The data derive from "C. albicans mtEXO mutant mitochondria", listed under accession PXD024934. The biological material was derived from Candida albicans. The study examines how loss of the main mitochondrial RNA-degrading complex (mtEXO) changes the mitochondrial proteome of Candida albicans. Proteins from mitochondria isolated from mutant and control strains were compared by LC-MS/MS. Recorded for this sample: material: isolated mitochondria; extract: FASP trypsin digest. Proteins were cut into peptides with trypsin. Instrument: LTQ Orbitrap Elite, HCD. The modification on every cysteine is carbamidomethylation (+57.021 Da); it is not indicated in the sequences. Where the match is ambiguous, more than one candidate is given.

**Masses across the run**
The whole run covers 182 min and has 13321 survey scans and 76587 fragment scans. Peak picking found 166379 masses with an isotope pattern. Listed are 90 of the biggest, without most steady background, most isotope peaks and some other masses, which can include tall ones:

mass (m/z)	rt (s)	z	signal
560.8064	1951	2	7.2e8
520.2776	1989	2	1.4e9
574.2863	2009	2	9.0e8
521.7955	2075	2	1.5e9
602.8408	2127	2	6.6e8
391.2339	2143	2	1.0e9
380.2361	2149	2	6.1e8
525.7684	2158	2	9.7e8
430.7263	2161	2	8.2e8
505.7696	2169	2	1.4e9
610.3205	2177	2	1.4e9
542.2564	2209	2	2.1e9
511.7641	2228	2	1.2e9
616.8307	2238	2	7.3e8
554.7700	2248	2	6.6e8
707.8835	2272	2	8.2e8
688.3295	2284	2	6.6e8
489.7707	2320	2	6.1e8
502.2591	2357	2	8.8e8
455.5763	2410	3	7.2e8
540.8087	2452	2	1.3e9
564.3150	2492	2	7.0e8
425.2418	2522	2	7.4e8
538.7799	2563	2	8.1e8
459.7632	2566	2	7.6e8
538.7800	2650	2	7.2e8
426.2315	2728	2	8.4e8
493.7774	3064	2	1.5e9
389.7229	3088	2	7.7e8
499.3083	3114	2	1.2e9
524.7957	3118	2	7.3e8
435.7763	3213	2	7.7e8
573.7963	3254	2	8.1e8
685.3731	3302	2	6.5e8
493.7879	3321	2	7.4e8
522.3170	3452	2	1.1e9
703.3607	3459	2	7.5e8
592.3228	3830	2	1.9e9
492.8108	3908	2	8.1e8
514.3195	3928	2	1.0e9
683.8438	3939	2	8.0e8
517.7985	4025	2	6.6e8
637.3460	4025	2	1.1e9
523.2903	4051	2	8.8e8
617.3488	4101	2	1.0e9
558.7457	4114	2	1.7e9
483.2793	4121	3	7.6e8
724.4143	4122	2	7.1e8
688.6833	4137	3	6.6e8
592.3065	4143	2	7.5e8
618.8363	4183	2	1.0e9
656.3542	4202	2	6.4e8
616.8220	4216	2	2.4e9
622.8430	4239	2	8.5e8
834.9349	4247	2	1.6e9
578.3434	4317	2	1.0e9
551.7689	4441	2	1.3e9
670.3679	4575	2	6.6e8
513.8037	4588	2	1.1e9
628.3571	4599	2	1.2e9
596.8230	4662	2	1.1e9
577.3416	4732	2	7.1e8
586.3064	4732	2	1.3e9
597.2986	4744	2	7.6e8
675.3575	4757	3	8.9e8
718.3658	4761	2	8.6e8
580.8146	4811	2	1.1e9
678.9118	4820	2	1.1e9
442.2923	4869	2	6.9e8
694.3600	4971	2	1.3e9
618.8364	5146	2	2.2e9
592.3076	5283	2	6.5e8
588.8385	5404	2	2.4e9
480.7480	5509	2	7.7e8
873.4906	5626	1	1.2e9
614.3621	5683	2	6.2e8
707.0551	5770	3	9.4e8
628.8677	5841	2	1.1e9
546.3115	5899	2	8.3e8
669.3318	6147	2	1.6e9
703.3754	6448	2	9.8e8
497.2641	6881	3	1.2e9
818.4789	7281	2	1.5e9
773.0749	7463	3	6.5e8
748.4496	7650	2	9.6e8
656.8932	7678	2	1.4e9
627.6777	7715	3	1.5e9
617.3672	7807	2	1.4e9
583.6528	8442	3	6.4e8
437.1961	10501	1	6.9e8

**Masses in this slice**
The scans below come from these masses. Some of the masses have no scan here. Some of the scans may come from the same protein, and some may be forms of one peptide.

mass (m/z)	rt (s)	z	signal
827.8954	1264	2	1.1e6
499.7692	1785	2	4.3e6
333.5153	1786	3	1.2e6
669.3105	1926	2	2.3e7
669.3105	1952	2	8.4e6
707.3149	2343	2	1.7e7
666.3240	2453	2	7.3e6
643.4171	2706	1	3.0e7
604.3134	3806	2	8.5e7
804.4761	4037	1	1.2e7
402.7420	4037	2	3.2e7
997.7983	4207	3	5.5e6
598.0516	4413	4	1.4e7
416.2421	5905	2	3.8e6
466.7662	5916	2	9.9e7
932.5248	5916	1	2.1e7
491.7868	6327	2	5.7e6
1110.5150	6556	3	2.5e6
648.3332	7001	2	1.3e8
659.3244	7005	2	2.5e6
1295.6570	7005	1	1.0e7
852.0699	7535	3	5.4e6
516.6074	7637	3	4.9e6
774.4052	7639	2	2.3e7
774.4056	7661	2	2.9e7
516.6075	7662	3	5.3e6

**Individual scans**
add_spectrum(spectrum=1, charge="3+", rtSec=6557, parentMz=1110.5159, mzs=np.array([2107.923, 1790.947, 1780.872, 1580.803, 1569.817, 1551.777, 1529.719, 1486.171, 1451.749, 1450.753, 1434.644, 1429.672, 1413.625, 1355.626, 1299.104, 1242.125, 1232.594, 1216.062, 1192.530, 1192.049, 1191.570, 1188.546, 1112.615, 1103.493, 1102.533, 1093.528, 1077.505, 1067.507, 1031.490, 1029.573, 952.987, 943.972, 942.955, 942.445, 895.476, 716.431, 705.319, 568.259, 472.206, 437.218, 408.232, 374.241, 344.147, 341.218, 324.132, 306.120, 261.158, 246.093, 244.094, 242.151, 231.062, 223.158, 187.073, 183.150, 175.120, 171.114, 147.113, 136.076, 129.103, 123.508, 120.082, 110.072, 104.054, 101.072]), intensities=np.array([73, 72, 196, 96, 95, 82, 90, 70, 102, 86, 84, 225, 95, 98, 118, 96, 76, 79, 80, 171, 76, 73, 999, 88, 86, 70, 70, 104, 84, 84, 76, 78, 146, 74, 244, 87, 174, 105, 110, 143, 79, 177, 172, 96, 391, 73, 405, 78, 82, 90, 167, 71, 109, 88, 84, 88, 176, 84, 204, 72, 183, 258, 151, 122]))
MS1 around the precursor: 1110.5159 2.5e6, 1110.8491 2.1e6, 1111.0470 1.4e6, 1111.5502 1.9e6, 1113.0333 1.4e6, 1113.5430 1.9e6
Peptide matches:
  DDIQFNDVTFSYPTRPNHTIFDHCNFK via the M+1 peak - fair, 80%
Marked peaks:
101.072 Imm-Q
110.072 Imm-H
120.082 Imm-F
129.103 y1-H2O
136.076 Imm-Y
147.113 y1
231.062 b2
344.147 b3
408.232 y3
472.206 b4
568.259 y4
705.319 y5
942.445 y15(2+)
1067.507 y17(2+)
1191.570 y19(2+)
1232.594 y20-NH3(2+)
1355.626 y22(2+)
1529.719 y12

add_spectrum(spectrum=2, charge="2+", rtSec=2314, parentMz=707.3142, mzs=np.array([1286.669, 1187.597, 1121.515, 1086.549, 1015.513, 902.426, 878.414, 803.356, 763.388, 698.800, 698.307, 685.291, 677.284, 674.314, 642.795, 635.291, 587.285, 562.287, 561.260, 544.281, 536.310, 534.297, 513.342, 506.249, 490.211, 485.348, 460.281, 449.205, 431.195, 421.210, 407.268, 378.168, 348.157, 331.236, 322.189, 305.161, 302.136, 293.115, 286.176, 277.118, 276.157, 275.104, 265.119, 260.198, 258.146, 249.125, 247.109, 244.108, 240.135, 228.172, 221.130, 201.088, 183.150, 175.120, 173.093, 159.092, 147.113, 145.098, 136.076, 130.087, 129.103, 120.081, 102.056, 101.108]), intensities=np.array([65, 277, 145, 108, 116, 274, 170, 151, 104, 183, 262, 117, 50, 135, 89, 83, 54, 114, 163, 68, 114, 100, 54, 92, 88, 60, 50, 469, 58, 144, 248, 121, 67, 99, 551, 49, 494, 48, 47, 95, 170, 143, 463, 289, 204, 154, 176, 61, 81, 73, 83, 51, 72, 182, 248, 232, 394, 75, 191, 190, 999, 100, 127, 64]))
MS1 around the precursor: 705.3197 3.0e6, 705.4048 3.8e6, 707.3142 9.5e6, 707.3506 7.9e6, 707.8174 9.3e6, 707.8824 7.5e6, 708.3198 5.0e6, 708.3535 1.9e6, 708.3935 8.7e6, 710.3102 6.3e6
Peptide matches:
  EYGWDKETEEK - firm, 99%
Marked peaks:
101.108 Imm-K
102.056 a1
129.103 y1-H2O
130.087 y1-NH3
136.076 Imm-Y
147.113 y1
159.092 Imm-W
258.146 y2-H2O
265.119 a2
275.104 b2-H2O
276.157 y2
293.115 b2
431.195 y7-NH3(2+)
506.249 y4
561.260 y9(2+)
635.291 y5
642.795 y10(2+)
698.307 precursor-H2O(2+)
698.800 precursor-NH3(2+)
763.388 y6
878.414 y7
1121.515 y9
Probable co-eluting peptide: KVTAIVESPEGER/2 at m/z 707.88, with y1 175.120, b2 228.172, b5 513.342, y5 587.285, y6 674.314, y7 803.356, y8 902.426, y9 1015.513, y10 1086.549, y11 1187.597, y12 1286.669

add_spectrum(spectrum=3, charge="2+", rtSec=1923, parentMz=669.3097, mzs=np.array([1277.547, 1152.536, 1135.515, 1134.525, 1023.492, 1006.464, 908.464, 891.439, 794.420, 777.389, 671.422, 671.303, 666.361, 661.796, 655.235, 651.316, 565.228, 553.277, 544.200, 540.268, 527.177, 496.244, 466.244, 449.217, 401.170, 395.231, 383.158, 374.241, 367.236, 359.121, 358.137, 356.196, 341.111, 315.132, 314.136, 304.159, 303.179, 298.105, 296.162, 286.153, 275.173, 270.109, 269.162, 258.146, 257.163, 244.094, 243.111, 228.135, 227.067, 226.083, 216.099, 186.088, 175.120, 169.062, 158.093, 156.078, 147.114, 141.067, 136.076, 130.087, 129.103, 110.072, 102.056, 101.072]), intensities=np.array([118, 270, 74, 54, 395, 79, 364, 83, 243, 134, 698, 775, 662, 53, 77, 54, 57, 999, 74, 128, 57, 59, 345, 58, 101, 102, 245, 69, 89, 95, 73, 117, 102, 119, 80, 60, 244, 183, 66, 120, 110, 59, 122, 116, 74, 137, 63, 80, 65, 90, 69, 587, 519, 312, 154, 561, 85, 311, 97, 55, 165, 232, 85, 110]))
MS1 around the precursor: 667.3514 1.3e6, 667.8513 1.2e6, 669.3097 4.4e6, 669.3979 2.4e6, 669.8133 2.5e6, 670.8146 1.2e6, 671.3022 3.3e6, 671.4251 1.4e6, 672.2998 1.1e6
Peptide matches:
  ANEDNQLSYQR - firm, 99%
Marked peaks:
101.072 Imm-Q
102.056 Imm-E
136.076 Imm-Y
158.093 a2
169.062 b2-NH3
175.120 y1
186.088 b2
216.099 internal-NE-CO
226.083 internal-NE-H2O
243.111 internal-NQ
244.094 internal-NE
286.153 y2-NH3
298.105 b3-NH3
303.179 y2
315.132 b3
341.111 internal-NED-H2O
356.196 internal-NQL
358.137 internal-DNQ
359.121 internal-NED
449.217 y3-NH3
466.244 y3
527.177 b5-NH3
544.200 b5
553.277 y4
655.235 b6-NH3
666.361 y5
777.389 y6-NH3
794.420 y6
891.439 y7-NH3
908.464 y7
1006.464 y8-NH3
1023.492 y8
1134.525 y9-H2O
1135.515 y9-NH3
1152.536 y9

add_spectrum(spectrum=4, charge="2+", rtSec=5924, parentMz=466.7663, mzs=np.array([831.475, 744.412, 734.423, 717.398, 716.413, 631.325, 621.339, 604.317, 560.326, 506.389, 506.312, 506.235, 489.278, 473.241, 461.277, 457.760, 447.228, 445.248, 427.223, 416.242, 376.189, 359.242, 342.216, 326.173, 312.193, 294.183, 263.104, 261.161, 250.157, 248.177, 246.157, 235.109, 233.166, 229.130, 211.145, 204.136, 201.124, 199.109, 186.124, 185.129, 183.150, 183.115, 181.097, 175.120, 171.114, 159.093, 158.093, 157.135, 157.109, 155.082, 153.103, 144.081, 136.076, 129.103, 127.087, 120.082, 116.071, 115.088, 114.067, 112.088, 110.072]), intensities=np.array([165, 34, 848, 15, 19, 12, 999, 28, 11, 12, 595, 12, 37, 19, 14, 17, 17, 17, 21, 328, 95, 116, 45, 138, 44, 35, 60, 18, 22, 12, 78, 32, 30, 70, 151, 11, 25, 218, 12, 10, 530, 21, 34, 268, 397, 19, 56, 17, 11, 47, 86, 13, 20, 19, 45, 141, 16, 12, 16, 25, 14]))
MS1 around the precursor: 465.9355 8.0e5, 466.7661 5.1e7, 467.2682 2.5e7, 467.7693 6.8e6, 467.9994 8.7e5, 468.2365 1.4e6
Peptide matches:
  TPLDFLAR - firm, 99%
Marked peaks:
112.088 Imm-R-NH3
120.082 Imm-F
157.109 y1-H2O
157.135 internal-LA-CO
158.093 y1-NH3
171.114 a2
175.120 y1
181.097 b2-H2O
183.150 internal-PL-CO
185.129 internal-LA
199.109 b2
211.145 internal-PL
229.130 y2-NH3
233.166 internal-FL-CO
235.109 internal-DF-CO
246.157 y2
261.161 internal-FL
263.104 internal-DF
294.183 b3-H2O
312.193 b3
326.173 internal-PLD
342.216 y3-NH3
359.242 y3
376.189 internal-LDF
416.242 y7(2+)
427.223 b4
447.228 internal-DFLA
457.760 precursor-H2O(2+)
473.241 internal-PLDF
506.312 y4
604.317 y5-NH3
621.339 y5
716.413 y6-H2O
717.398 y6-NH3
734.423 y6
831.475 y7

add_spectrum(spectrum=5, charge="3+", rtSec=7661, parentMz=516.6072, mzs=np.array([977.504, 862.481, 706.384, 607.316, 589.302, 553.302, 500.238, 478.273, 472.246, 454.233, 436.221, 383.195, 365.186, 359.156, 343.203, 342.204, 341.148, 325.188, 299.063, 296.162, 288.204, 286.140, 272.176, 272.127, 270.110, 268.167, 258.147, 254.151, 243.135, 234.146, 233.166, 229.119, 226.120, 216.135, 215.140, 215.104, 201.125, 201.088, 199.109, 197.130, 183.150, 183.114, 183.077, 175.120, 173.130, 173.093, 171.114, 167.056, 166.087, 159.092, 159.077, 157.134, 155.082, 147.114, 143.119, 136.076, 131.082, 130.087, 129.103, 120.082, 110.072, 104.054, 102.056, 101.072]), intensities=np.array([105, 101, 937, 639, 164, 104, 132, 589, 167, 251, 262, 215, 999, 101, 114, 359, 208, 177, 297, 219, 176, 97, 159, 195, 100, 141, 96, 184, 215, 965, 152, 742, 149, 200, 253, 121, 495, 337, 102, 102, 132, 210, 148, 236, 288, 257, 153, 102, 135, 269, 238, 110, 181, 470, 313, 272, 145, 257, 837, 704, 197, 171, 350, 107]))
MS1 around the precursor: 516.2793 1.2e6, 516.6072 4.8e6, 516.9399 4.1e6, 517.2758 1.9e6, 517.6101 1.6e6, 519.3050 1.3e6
Peptide matches:
  EALSAVDGVVEIMSK - firm, 99%
Marked peaks:
102.056 a1
104.054 Imm-M
129.103 y1-H2O
130.087 y1-NH3
131.082 internal-SA-CO
143.119 internal-AV-CO
147.114 y1
159.077 internal-SA
171.114 internal-AV
173.093 a2
173.130 internal-LS-CO
183.077 b2-H2O
183.114 internal-LS-H2O
201.088 b2
201.125 internal-LS
215.104 internal-VD
215.140 internal-EI-CO
216.135 y2-H2O
229.119 internal-VE
234.146 y2
243.135 internal-EI
258.147 internal-SAV
272.127 internal-VDG
286.140 internal-AVD
296.162 b3-H2O
342.204 internal-VEI
365.186 y3
383.195 b4-H2O
454.233 b5-H2O
472.246 b5
478.273 y4
553.302 b6-H2O
589.302 y5-H2O
607.316 y5
706.384 y6
862.481 y8
977.504 y9

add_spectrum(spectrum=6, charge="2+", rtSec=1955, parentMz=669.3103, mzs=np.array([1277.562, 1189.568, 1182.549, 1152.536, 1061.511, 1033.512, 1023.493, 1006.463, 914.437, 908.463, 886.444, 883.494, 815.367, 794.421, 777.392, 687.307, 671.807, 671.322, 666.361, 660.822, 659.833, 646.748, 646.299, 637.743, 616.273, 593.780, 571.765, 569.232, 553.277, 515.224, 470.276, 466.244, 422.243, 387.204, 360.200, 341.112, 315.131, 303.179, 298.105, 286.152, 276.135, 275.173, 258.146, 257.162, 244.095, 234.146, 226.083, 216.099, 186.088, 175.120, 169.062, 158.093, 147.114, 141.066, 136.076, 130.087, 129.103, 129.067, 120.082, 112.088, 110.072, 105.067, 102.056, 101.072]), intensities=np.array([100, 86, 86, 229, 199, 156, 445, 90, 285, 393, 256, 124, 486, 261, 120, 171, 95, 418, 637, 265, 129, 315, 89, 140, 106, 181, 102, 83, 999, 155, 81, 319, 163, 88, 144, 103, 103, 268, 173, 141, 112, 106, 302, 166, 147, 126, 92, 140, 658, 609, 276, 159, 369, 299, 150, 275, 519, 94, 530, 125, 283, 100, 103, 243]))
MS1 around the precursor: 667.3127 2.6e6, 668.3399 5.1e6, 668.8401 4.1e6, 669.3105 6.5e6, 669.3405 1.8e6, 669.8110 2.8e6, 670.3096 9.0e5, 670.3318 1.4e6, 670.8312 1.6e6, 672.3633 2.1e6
The same precursor as scan 3. The peaks in common include scan 3's y2, y3, y4, y5, y6, y7, y8 and y9.
Peptide matches:
  ANEDNQLSYQR - firm, 99%
Marked peaks:
101.072 Imm-Q
102.056 Imm-E
112.088 Imm-R-NH3
136.076 Imm-Y
158.093 a2
169.062 b2-NH3
175.120 y1
186.088 b2
216.099 internal-NE-CO
226.083 internal-NE-H2O
244.095 internal-NE
286.152 y2-NH3
298.105 b3-NH3
303.179 y2
315.131 b3
466.244 y3
553.277 y4
666.361 y5
777.392 y6-NH3
794.421 y6
908.463 y7
1006.463 y8-NH3
1023.493 y8
1152.536 y9

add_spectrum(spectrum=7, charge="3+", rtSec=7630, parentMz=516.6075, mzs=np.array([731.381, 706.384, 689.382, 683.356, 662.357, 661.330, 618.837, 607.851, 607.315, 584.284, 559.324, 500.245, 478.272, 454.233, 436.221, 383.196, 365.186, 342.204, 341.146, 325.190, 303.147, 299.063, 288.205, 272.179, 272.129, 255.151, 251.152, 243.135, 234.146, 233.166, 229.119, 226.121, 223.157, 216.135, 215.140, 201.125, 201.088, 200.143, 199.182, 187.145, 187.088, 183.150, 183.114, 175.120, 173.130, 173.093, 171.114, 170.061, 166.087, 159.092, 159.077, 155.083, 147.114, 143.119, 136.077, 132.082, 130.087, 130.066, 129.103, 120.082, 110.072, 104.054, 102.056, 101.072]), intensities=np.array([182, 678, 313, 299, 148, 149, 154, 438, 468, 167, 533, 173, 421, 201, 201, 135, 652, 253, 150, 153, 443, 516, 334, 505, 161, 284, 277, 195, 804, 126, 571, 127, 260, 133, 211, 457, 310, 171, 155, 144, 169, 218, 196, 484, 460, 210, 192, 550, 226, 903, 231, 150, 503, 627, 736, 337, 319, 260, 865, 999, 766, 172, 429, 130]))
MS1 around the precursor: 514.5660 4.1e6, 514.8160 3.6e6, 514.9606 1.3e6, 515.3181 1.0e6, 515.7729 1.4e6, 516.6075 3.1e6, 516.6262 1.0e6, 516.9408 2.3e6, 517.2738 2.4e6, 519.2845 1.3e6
The same precursor as scan 5. The peaks in common include that scan's b2, y1, y2, y3, y4, y5 and y6.
Peptide matches:
  EALSAVDGVVEIMSK - firm, 99%
Marked peaks:
102.056 a1
104.054 Imm-M
129.103 y1-H2O
130.087 y1-NH3
147.114 y1
173.093 a2
201.088 b2
216.135 y2-H2O
234.146 y2
342.204 internal-VEI
365.186 y3
383.196 b4-H2O
454.233 b5-H2O
478.272 y4
607.315 y5
706.384 y6

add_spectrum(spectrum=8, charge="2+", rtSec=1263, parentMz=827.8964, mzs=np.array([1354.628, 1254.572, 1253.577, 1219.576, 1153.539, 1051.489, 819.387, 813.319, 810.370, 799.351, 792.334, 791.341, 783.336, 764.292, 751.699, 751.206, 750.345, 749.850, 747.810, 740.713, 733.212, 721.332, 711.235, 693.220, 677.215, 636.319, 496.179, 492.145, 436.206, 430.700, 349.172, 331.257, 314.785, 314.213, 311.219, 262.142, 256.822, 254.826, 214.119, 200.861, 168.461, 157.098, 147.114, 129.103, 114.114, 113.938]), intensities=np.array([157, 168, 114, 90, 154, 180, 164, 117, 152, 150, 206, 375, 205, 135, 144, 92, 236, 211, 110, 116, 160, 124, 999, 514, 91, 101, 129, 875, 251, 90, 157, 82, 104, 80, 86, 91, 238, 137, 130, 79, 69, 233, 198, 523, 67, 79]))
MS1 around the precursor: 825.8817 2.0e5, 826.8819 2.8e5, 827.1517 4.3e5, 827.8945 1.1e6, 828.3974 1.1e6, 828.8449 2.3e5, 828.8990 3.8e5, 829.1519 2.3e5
Peptide matches:
  GVGSTTTGDKDTVSSDK - firm, 99%
Marked peaks:
129.103 a2
147.114 y1
157.098 b2
214.119 b3
262.142 y2
349.172 y3
436.206 y4
636.319 y6
721.332 y14(2+)
749.850 y15(2+)
750.345 y15(2+) M+1
819.387 precursor-NH3(2+)
1051.489 y10
1219.576 b13
1253.577 y12
1254.572 y12 M+1
1354.628 y13

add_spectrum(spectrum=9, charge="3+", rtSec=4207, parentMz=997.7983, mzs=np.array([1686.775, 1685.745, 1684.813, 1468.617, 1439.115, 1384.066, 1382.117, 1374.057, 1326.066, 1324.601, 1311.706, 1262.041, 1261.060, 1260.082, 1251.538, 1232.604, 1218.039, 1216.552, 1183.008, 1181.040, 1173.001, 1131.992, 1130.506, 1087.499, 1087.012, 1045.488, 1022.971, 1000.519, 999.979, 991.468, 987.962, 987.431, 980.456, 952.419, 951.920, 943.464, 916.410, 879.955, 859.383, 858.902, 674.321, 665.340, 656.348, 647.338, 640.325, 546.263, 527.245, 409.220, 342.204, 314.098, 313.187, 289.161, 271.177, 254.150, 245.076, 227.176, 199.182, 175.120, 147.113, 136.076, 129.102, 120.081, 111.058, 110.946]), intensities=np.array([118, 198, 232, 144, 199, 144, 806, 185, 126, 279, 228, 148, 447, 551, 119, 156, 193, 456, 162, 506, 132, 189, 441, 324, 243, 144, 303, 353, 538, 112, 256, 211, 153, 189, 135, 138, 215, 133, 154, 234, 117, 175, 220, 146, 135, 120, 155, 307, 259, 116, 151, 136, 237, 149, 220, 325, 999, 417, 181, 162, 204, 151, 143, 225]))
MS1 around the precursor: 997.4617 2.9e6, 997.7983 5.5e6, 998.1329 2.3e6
Peptide matches:
  LLDESATSQAAADRQEEEEELQQENR via the M+2 peak - firm, 99%
Marked peaks:
175.120 y1
199.182 a2
227.176 b2
245.076 internal-DE
289.161 y2
342.204 b3
546.263 y4
674.321 y5
858.902 y13(2+)
916.410 y14(2+)
951.920 y15(2+)
952.419 y15(2+) M+1
987.431 y16(2+)
991.468 precursor-NH3(3+)
1022.971 y17(2+)
1045.488 y8
1087.012 y18(2+)
1130.506 y19(2+)
1181.040 y20(2+)
1216.552 y21(2+)
1251.538 y22-NH3(2+)
1260.082 y22(2+)
1324.601 y23(2+)
1382.117 y24(2+)
1686.775 b16

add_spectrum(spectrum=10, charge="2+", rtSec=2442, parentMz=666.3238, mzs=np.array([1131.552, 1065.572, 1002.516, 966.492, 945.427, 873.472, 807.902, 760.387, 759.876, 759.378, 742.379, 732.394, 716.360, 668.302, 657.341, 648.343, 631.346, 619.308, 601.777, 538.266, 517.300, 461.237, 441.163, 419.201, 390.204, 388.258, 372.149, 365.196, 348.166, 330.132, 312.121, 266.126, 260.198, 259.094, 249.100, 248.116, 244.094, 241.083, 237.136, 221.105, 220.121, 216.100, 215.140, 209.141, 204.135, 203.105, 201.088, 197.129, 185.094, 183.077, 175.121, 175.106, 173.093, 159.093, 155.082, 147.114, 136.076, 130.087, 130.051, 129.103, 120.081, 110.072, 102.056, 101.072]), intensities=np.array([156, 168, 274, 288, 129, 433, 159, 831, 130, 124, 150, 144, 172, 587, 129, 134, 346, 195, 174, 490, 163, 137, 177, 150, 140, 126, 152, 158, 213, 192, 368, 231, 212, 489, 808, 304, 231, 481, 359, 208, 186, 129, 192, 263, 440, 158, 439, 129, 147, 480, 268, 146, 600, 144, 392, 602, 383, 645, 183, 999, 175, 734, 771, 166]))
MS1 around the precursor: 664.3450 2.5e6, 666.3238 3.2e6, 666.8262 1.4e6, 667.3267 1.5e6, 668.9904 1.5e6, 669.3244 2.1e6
Peptide matches:
  EAEEIENEQIK - firm, 99%
Marked peaks:
101.072 Imm-Q
102.056 a1
129.103 y1-H2O
130.087 y1-NH3
147.114 y1
173.093 a2
183.077 b2-H2O
201.088 b2
260.198 y2
312.121 b3-H2O
330.132 b3
388.258 y3
441.163 b4-H2O
517.300 y4
631.346 y5
742.379 y6-H2O
760.387 y6
873.472 y7
1002.516 y8
1131.552 y9

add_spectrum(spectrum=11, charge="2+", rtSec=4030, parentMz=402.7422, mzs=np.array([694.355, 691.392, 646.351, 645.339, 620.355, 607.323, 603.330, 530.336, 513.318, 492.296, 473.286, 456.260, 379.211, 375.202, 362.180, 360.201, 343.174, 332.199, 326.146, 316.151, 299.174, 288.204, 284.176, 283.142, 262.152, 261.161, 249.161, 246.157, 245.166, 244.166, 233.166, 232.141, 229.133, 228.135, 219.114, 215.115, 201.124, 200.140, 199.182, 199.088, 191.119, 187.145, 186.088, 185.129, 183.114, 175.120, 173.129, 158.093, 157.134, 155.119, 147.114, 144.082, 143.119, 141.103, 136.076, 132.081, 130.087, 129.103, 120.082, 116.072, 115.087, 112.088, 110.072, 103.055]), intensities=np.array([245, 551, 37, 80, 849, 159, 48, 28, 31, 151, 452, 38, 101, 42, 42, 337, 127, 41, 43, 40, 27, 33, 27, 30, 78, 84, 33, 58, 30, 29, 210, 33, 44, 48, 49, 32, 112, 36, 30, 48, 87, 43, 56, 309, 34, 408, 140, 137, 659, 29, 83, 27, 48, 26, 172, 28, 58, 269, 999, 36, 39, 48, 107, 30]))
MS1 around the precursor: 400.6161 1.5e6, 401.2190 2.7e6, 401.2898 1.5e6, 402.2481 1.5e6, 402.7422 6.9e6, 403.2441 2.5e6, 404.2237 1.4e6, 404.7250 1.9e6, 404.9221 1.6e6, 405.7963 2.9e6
Peptide matches:
  LAFLNAR - firm, 99%
Marked peaks:
112.088 Imm-R-NH3
120.082 Imm-F
157.134 a2
158.093 y1-NH3
175.120 y1
185.129 b2
186.088 internal-NA
191.119 internal-AF-CO
200.140 internal-LN-CO
219.114 internal-AF
228.135 internal-LN
229.133 y2-NH3
233.166 internal-FL-CO
246.157 y2
261.161 internal-FL
299.174 internal-LNA
332.199 b3
343.174 y3-NH3
360.201 y3
375.202 internal-FLN
456.260 y4-NH3
473.286 y4
603.330 y5-NH3
620.355 y5
691.392 y6

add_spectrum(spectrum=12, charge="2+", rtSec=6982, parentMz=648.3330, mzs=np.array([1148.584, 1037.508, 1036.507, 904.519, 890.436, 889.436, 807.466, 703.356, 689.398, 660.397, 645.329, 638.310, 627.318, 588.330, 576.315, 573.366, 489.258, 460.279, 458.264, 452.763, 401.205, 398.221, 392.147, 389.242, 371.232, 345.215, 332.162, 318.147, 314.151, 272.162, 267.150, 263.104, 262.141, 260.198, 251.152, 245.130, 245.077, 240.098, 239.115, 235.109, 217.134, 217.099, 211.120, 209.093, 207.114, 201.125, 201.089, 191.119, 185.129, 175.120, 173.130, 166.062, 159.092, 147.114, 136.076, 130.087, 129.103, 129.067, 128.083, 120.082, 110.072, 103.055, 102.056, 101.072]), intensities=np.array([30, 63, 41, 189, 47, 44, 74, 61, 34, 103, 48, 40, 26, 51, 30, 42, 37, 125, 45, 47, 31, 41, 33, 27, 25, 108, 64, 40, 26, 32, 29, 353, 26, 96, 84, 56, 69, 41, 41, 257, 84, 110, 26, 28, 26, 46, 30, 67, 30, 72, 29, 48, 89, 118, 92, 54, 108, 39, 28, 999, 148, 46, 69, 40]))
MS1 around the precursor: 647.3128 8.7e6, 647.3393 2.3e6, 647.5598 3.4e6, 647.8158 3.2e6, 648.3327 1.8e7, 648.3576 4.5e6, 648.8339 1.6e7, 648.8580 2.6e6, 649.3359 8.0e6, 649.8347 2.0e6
Peptide matches:
  FDEPFSIAELK - firm, 99%
Marked peaks:
102.056 Imm-E
120.082 Imm-F
129.103 y1-H2O
130.087 y1-NH3
147.114 y1
173.130 internal-SI-CO
185.129 internal-IA
201.089 internal-AE
201.125 internal-SI
217.134 internal-PF-CO
235.109 a2
245.077 internal-DE
245.130 internal-PF
260.198 y2
263.104 b2
272.162 internal-SIA
314.151 internal-PFS-H2O
332.162 internal-PFS
371.232 y3-H2O
389.242 y3
392.147 b3
401.205 internal-SIAE
452.763 y8(2+)
460.279 y4
573.366 y5
645.329 internal-PFSIAE
660.397 y6
807.466 y7
904.519 y8
1148.584 y10
Probable co-eluting peptide: QQFWDVWQR/2 at m/z 646.82, with y1 175.120, y3 489.258, y4 588.330, y5 703.356, y6 889.436, y7 1036.507

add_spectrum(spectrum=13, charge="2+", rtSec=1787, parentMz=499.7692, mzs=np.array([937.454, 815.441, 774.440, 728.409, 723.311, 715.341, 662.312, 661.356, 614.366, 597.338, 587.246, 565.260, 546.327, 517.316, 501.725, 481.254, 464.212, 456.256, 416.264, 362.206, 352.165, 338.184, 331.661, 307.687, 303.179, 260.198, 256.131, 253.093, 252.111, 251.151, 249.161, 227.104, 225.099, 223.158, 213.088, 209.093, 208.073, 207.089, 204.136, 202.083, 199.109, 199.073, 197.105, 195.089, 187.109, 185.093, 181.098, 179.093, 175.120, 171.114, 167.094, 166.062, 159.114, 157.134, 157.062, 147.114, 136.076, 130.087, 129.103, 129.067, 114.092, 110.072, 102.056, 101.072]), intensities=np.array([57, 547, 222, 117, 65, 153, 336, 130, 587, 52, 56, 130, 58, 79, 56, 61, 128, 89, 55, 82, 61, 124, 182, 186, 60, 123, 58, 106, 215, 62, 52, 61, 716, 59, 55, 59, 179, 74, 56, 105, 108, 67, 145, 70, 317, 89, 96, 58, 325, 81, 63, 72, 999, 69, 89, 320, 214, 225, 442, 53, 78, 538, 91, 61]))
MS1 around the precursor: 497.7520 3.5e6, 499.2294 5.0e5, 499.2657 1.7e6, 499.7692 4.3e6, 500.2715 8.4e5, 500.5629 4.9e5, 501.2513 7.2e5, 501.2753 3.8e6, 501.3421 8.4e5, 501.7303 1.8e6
Peptide matches:
  SHLDATNLK - firm, 99%
Marked peaks:
110.072 Imm-H
129.103 y1-H2O
130.087 y1-NH3
147.114 y1
197.105 a2
207.089 b2-H2O
225.099 b2
260.198 y2
338.184 b3
456.256 y8(2+)
546.327 y5
661.356 y6
774.440 y7

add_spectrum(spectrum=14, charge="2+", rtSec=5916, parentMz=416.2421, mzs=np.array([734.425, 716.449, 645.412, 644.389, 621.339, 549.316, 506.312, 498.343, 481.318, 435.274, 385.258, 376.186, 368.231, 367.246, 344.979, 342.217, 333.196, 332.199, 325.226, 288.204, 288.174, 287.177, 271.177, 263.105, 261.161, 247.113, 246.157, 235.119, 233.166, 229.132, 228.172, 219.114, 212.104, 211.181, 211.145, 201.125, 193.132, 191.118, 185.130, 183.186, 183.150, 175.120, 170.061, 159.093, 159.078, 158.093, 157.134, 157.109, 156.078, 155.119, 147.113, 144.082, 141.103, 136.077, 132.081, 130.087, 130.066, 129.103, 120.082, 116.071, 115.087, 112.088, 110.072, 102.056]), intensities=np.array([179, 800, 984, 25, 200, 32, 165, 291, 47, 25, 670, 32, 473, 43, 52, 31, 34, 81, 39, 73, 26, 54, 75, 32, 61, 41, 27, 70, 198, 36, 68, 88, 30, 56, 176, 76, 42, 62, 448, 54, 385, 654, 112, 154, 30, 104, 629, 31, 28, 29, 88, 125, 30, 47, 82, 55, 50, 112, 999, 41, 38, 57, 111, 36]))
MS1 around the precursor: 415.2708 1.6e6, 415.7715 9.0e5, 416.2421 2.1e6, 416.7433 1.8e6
Peptide matches:
  DAFLPLR - good, 90%
Marked peaks:
112.088 Imm-R-NH3
120.082 Imm-F
157.109 y1-H2O
158.093 y1-NH3
159.078 a2
175.120 y1
183.150 internal-LP-CO
191.118 internal-AF-CO
211.145 internal-LP
219.114 internal-AF
233.166 internal-FL-CO
261.161 internal-FL
271.177 y2-NH3
288.204 y2
332.199 internal-AFL
367.246 y3-H2O
368.231 y3-NH3
385.258 y3
481.318 y4-NH3
498.343 y4
645.412 y5
716.449 y6

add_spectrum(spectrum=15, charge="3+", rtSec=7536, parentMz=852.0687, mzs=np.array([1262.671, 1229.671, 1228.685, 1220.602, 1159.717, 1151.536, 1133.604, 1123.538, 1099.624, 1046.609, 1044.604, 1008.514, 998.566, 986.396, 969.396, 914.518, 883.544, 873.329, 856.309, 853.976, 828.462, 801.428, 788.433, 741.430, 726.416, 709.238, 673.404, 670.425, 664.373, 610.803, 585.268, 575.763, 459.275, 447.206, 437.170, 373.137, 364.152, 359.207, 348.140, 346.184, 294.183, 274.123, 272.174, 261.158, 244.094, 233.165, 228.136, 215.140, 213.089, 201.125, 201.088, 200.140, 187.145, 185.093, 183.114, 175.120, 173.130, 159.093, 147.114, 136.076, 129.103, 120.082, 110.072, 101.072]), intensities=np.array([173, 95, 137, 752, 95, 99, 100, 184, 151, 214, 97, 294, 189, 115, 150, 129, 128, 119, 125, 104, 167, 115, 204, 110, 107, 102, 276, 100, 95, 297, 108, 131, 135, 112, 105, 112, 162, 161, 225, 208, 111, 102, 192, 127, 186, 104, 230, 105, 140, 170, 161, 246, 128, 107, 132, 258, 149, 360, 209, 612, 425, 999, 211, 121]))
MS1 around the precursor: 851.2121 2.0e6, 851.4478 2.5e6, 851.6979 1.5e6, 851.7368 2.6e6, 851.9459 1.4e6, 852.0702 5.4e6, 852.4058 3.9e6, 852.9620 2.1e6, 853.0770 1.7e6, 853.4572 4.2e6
Peptide matches:
  QANCHDFIVTFPDGYDTIIGNR via the M+1 peak - good, 85%
Marked peaks:
101.072 a1
110.072 Imm-H
120.082 Imm-F
136.076 Imm-Y
173.130 internal-VT-CO
175.120 y1
183.114 internal-VT-H2O
185.093 internal-PD-CO
187.145 internal-TI-CO
201.125 internal-VT
213.089 internal-PD
215.140 internal-TI
346.184 y3
437.170 b7(2+)
459.275 y4
610.803 y11(2+)
673.404 y6
709.238 b6-NH3
788.433 y7
856.309 b7-NH3
873.329 b7
969.396 b8-NH3
986.396 b8
1008.514 y9
1123.538 y10
1220.602 y11

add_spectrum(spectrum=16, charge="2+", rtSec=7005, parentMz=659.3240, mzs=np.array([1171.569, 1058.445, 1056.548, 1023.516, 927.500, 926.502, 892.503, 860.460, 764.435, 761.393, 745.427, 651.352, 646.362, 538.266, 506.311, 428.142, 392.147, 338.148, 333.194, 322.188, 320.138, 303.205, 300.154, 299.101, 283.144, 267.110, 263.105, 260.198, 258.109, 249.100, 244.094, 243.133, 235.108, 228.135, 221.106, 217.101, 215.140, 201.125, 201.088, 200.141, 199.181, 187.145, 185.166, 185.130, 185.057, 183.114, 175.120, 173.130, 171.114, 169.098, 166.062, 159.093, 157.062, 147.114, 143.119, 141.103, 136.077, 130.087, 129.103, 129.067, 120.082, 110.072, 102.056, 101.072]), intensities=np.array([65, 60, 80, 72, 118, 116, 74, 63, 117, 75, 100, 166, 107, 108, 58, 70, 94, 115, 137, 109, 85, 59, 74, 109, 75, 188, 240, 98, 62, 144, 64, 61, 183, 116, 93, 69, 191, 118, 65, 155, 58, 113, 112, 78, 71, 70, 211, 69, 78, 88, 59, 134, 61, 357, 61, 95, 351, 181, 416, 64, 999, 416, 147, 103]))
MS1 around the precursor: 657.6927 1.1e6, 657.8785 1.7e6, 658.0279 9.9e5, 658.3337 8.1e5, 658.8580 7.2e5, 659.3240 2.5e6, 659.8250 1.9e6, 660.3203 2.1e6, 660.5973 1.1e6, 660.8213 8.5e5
Peptide matches:
  FDEPFSIAELK, carrying a sodium ion in place of a proton (+21.982 Da) at an undetermined site - tentative, 40%
Marked peaks:
102.056 Imm-E
120.082 Imm-F
129.103 y1-H2O
130.087 y1-NH3
147.114 y1
235.108 a2
260.198 y2
263.105 b2
392.147 b3
926.502 y8
927.500 y8 M+1
1058.445 b9

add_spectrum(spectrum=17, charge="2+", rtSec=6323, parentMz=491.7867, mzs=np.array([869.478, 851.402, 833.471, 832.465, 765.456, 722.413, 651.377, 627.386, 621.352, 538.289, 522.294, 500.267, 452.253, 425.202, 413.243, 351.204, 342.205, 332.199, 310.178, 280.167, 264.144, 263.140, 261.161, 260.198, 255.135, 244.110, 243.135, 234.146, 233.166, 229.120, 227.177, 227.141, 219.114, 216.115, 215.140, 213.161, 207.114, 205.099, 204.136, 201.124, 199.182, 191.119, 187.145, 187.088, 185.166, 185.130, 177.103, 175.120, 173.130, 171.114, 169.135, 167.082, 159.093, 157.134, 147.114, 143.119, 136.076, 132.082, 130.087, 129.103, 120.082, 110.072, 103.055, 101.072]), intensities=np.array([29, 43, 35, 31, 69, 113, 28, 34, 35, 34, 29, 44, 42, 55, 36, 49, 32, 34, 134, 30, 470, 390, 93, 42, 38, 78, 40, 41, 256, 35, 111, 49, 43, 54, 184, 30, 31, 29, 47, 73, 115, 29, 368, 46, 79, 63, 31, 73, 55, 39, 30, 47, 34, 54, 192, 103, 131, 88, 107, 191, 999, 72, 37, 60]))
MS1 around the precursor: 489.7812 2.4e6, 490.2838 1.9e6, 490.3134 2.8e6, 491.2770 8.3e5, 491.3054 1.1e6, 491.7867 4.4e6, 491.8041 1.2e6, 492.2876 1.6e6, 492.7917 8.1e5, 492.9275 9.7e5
Peptide matches:
  LFALIDYK - firm, 99%
Marked peaks:
120.082 Imm-F
129.103 y1-H2O
130.087 y1-NH3
136.076 Imm-Y
147.114 y1
233.166 a2
261.161 b2
310.178 y2
332.199 b3
342.205 internal-LID
413.243 internal-ALID
425.202 y3
538.289 y4
651.377 y5
722.413 y6
869.478 y7

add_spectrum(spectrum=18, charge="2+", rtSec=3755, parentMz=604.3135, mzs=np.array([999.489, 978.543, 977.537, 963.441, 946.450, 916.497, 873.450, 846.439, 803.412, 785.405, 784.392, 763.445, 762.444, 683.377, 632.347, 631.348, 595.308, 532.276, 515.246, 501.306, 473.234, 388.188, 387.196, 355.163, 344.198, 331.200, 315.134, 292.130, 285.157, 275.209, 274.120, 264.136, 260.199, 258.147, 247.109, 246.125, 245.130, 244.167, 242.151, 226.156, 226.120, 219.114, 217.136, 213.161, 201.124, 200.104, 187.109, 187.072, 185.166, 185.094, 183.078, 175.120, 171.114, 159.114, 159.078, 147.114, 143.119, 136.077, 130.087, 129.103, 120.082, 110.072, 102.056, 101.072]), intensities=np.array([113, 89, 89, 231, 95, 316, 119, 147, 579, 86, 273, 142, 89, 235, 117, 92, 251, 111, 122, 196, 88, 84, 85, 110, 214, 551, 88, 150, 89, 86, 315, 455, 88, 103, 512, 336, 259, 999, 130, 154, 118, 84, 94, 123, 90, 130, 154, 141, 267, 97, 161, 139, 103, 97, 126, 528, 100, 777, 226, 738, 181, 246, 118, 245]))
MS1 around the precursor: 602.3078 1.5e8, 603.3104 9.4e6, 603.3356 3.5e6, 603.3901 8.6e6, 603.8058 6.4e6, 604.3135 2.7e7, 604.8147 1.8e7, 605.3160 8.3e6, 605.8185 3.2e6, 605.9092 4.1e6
Peptide matches:
  QYIGNMGISPK - firm, 99%
Marked peaks:
101.072 a1
129.103 y1-H2O
130.087 y1-NH3
136.077 Imm-Y
143.119 internal-IG-CO
147.114 y1
171.114 internal-IG
185.094 internal-SP
201.124 internal-IS
226.156 y2-H2O
242.151 y5-H2O(2+)
244.167 y2
258.147 internal-GIS
264.136 a2
274.120 b2-H2O
285.157 internal-IGN
292.130 b2
331.200 y3
388.188 b3-NH3
501.306 y5
595.308 precursor-H2O(2+)
632.347 y6
785.405 y8-H2O
803.412 y8
916.497 y9
946.450 b9-H2O

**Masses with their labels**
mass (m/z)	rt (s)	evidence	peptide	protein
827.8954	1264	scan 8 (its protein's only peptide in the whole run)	GVGSTTTGDKDTVSSDK	Uncharacterized protein (Q9P821) (rests on one peptide)
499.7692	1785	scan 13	SHLDATNLK	MDL2
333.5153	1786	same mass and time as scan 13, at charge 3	SHLDATNLK	MDL2
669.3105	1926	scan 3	ANEDNQLSYQR	GUT2
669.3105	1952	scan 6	ANEDNQLSYQR	GUT2
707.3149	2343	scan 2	EYGWDKETEEK	GUT2
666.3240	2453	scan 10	EAEEIENEQIK	MDL2
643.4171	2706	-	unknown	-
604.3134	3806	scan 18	QYIGNMGISPK	GUT2
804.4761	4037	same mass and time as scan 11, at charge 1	LAFLNAR	GUT2
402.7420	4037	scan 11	LAFLNAR	GUT2
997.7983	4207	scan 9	LLDESATSQAAADRQEEEEELQQENR via the M+2 peak	MDL2
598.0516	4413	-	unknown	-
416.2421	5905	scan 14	DAFLPLR	-
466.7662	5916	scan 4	TPLDFLAR	GUT2
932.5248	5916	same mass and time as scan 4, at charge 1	TPLDFLAR	GUT2
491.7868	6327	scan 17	LFALIDYK	MDL2
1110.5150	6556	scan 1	DDIQFNDVTFSYPTRPNHTIFDHCNFK via the M+1 peak (uncertain)	MDL2, if the peptide is right
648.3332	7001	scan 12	FDEPFSIAELK	GUT2
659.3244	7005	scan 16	FDEPFSIAELK with a sodium ion in place of a proton (+21.982 Da) (unlocalised) (only a guess)	GUT2, if the peptide is right
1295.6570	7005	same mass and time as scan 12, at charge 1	FDEPFSIAELK	GUT2
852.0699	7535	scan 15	QANCHDFIVTFPDGYDTIIGNR via the M+1 peak	MDL2
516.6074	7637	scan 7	EALSAVDGVVEIMSK	GUT2
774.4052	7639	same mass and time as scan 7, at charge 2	EALSAVDGVVEIMSK	GUT2
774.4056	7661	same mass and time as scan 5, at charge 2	EALSAVDGVVEIMSK	GUT2
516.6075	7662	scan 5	EALSAVDGVVEIMSK	GUT2

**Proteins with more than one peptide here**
- Scans 2, 3, 4, 5, 6, 7, 11, 12 and 18: 7 peptides of Glycerol-3-phosphate dehydrogenase (GUT2, A0A1D8PMP1). These scans cover residues 549-570, 580-587, 591-623 and 630-640 of its 650 residues. Scan 16 may belong here too.
- Scans 9, 10, 13, 15 and 17: 5 peptides of Mdl2p (MDL2, A0A1D8PQ34). These scans cover residues 78-86, 430-437, 580-601, 703-728 and 742-752 of its 783 residues. Scan 1 may belong here too.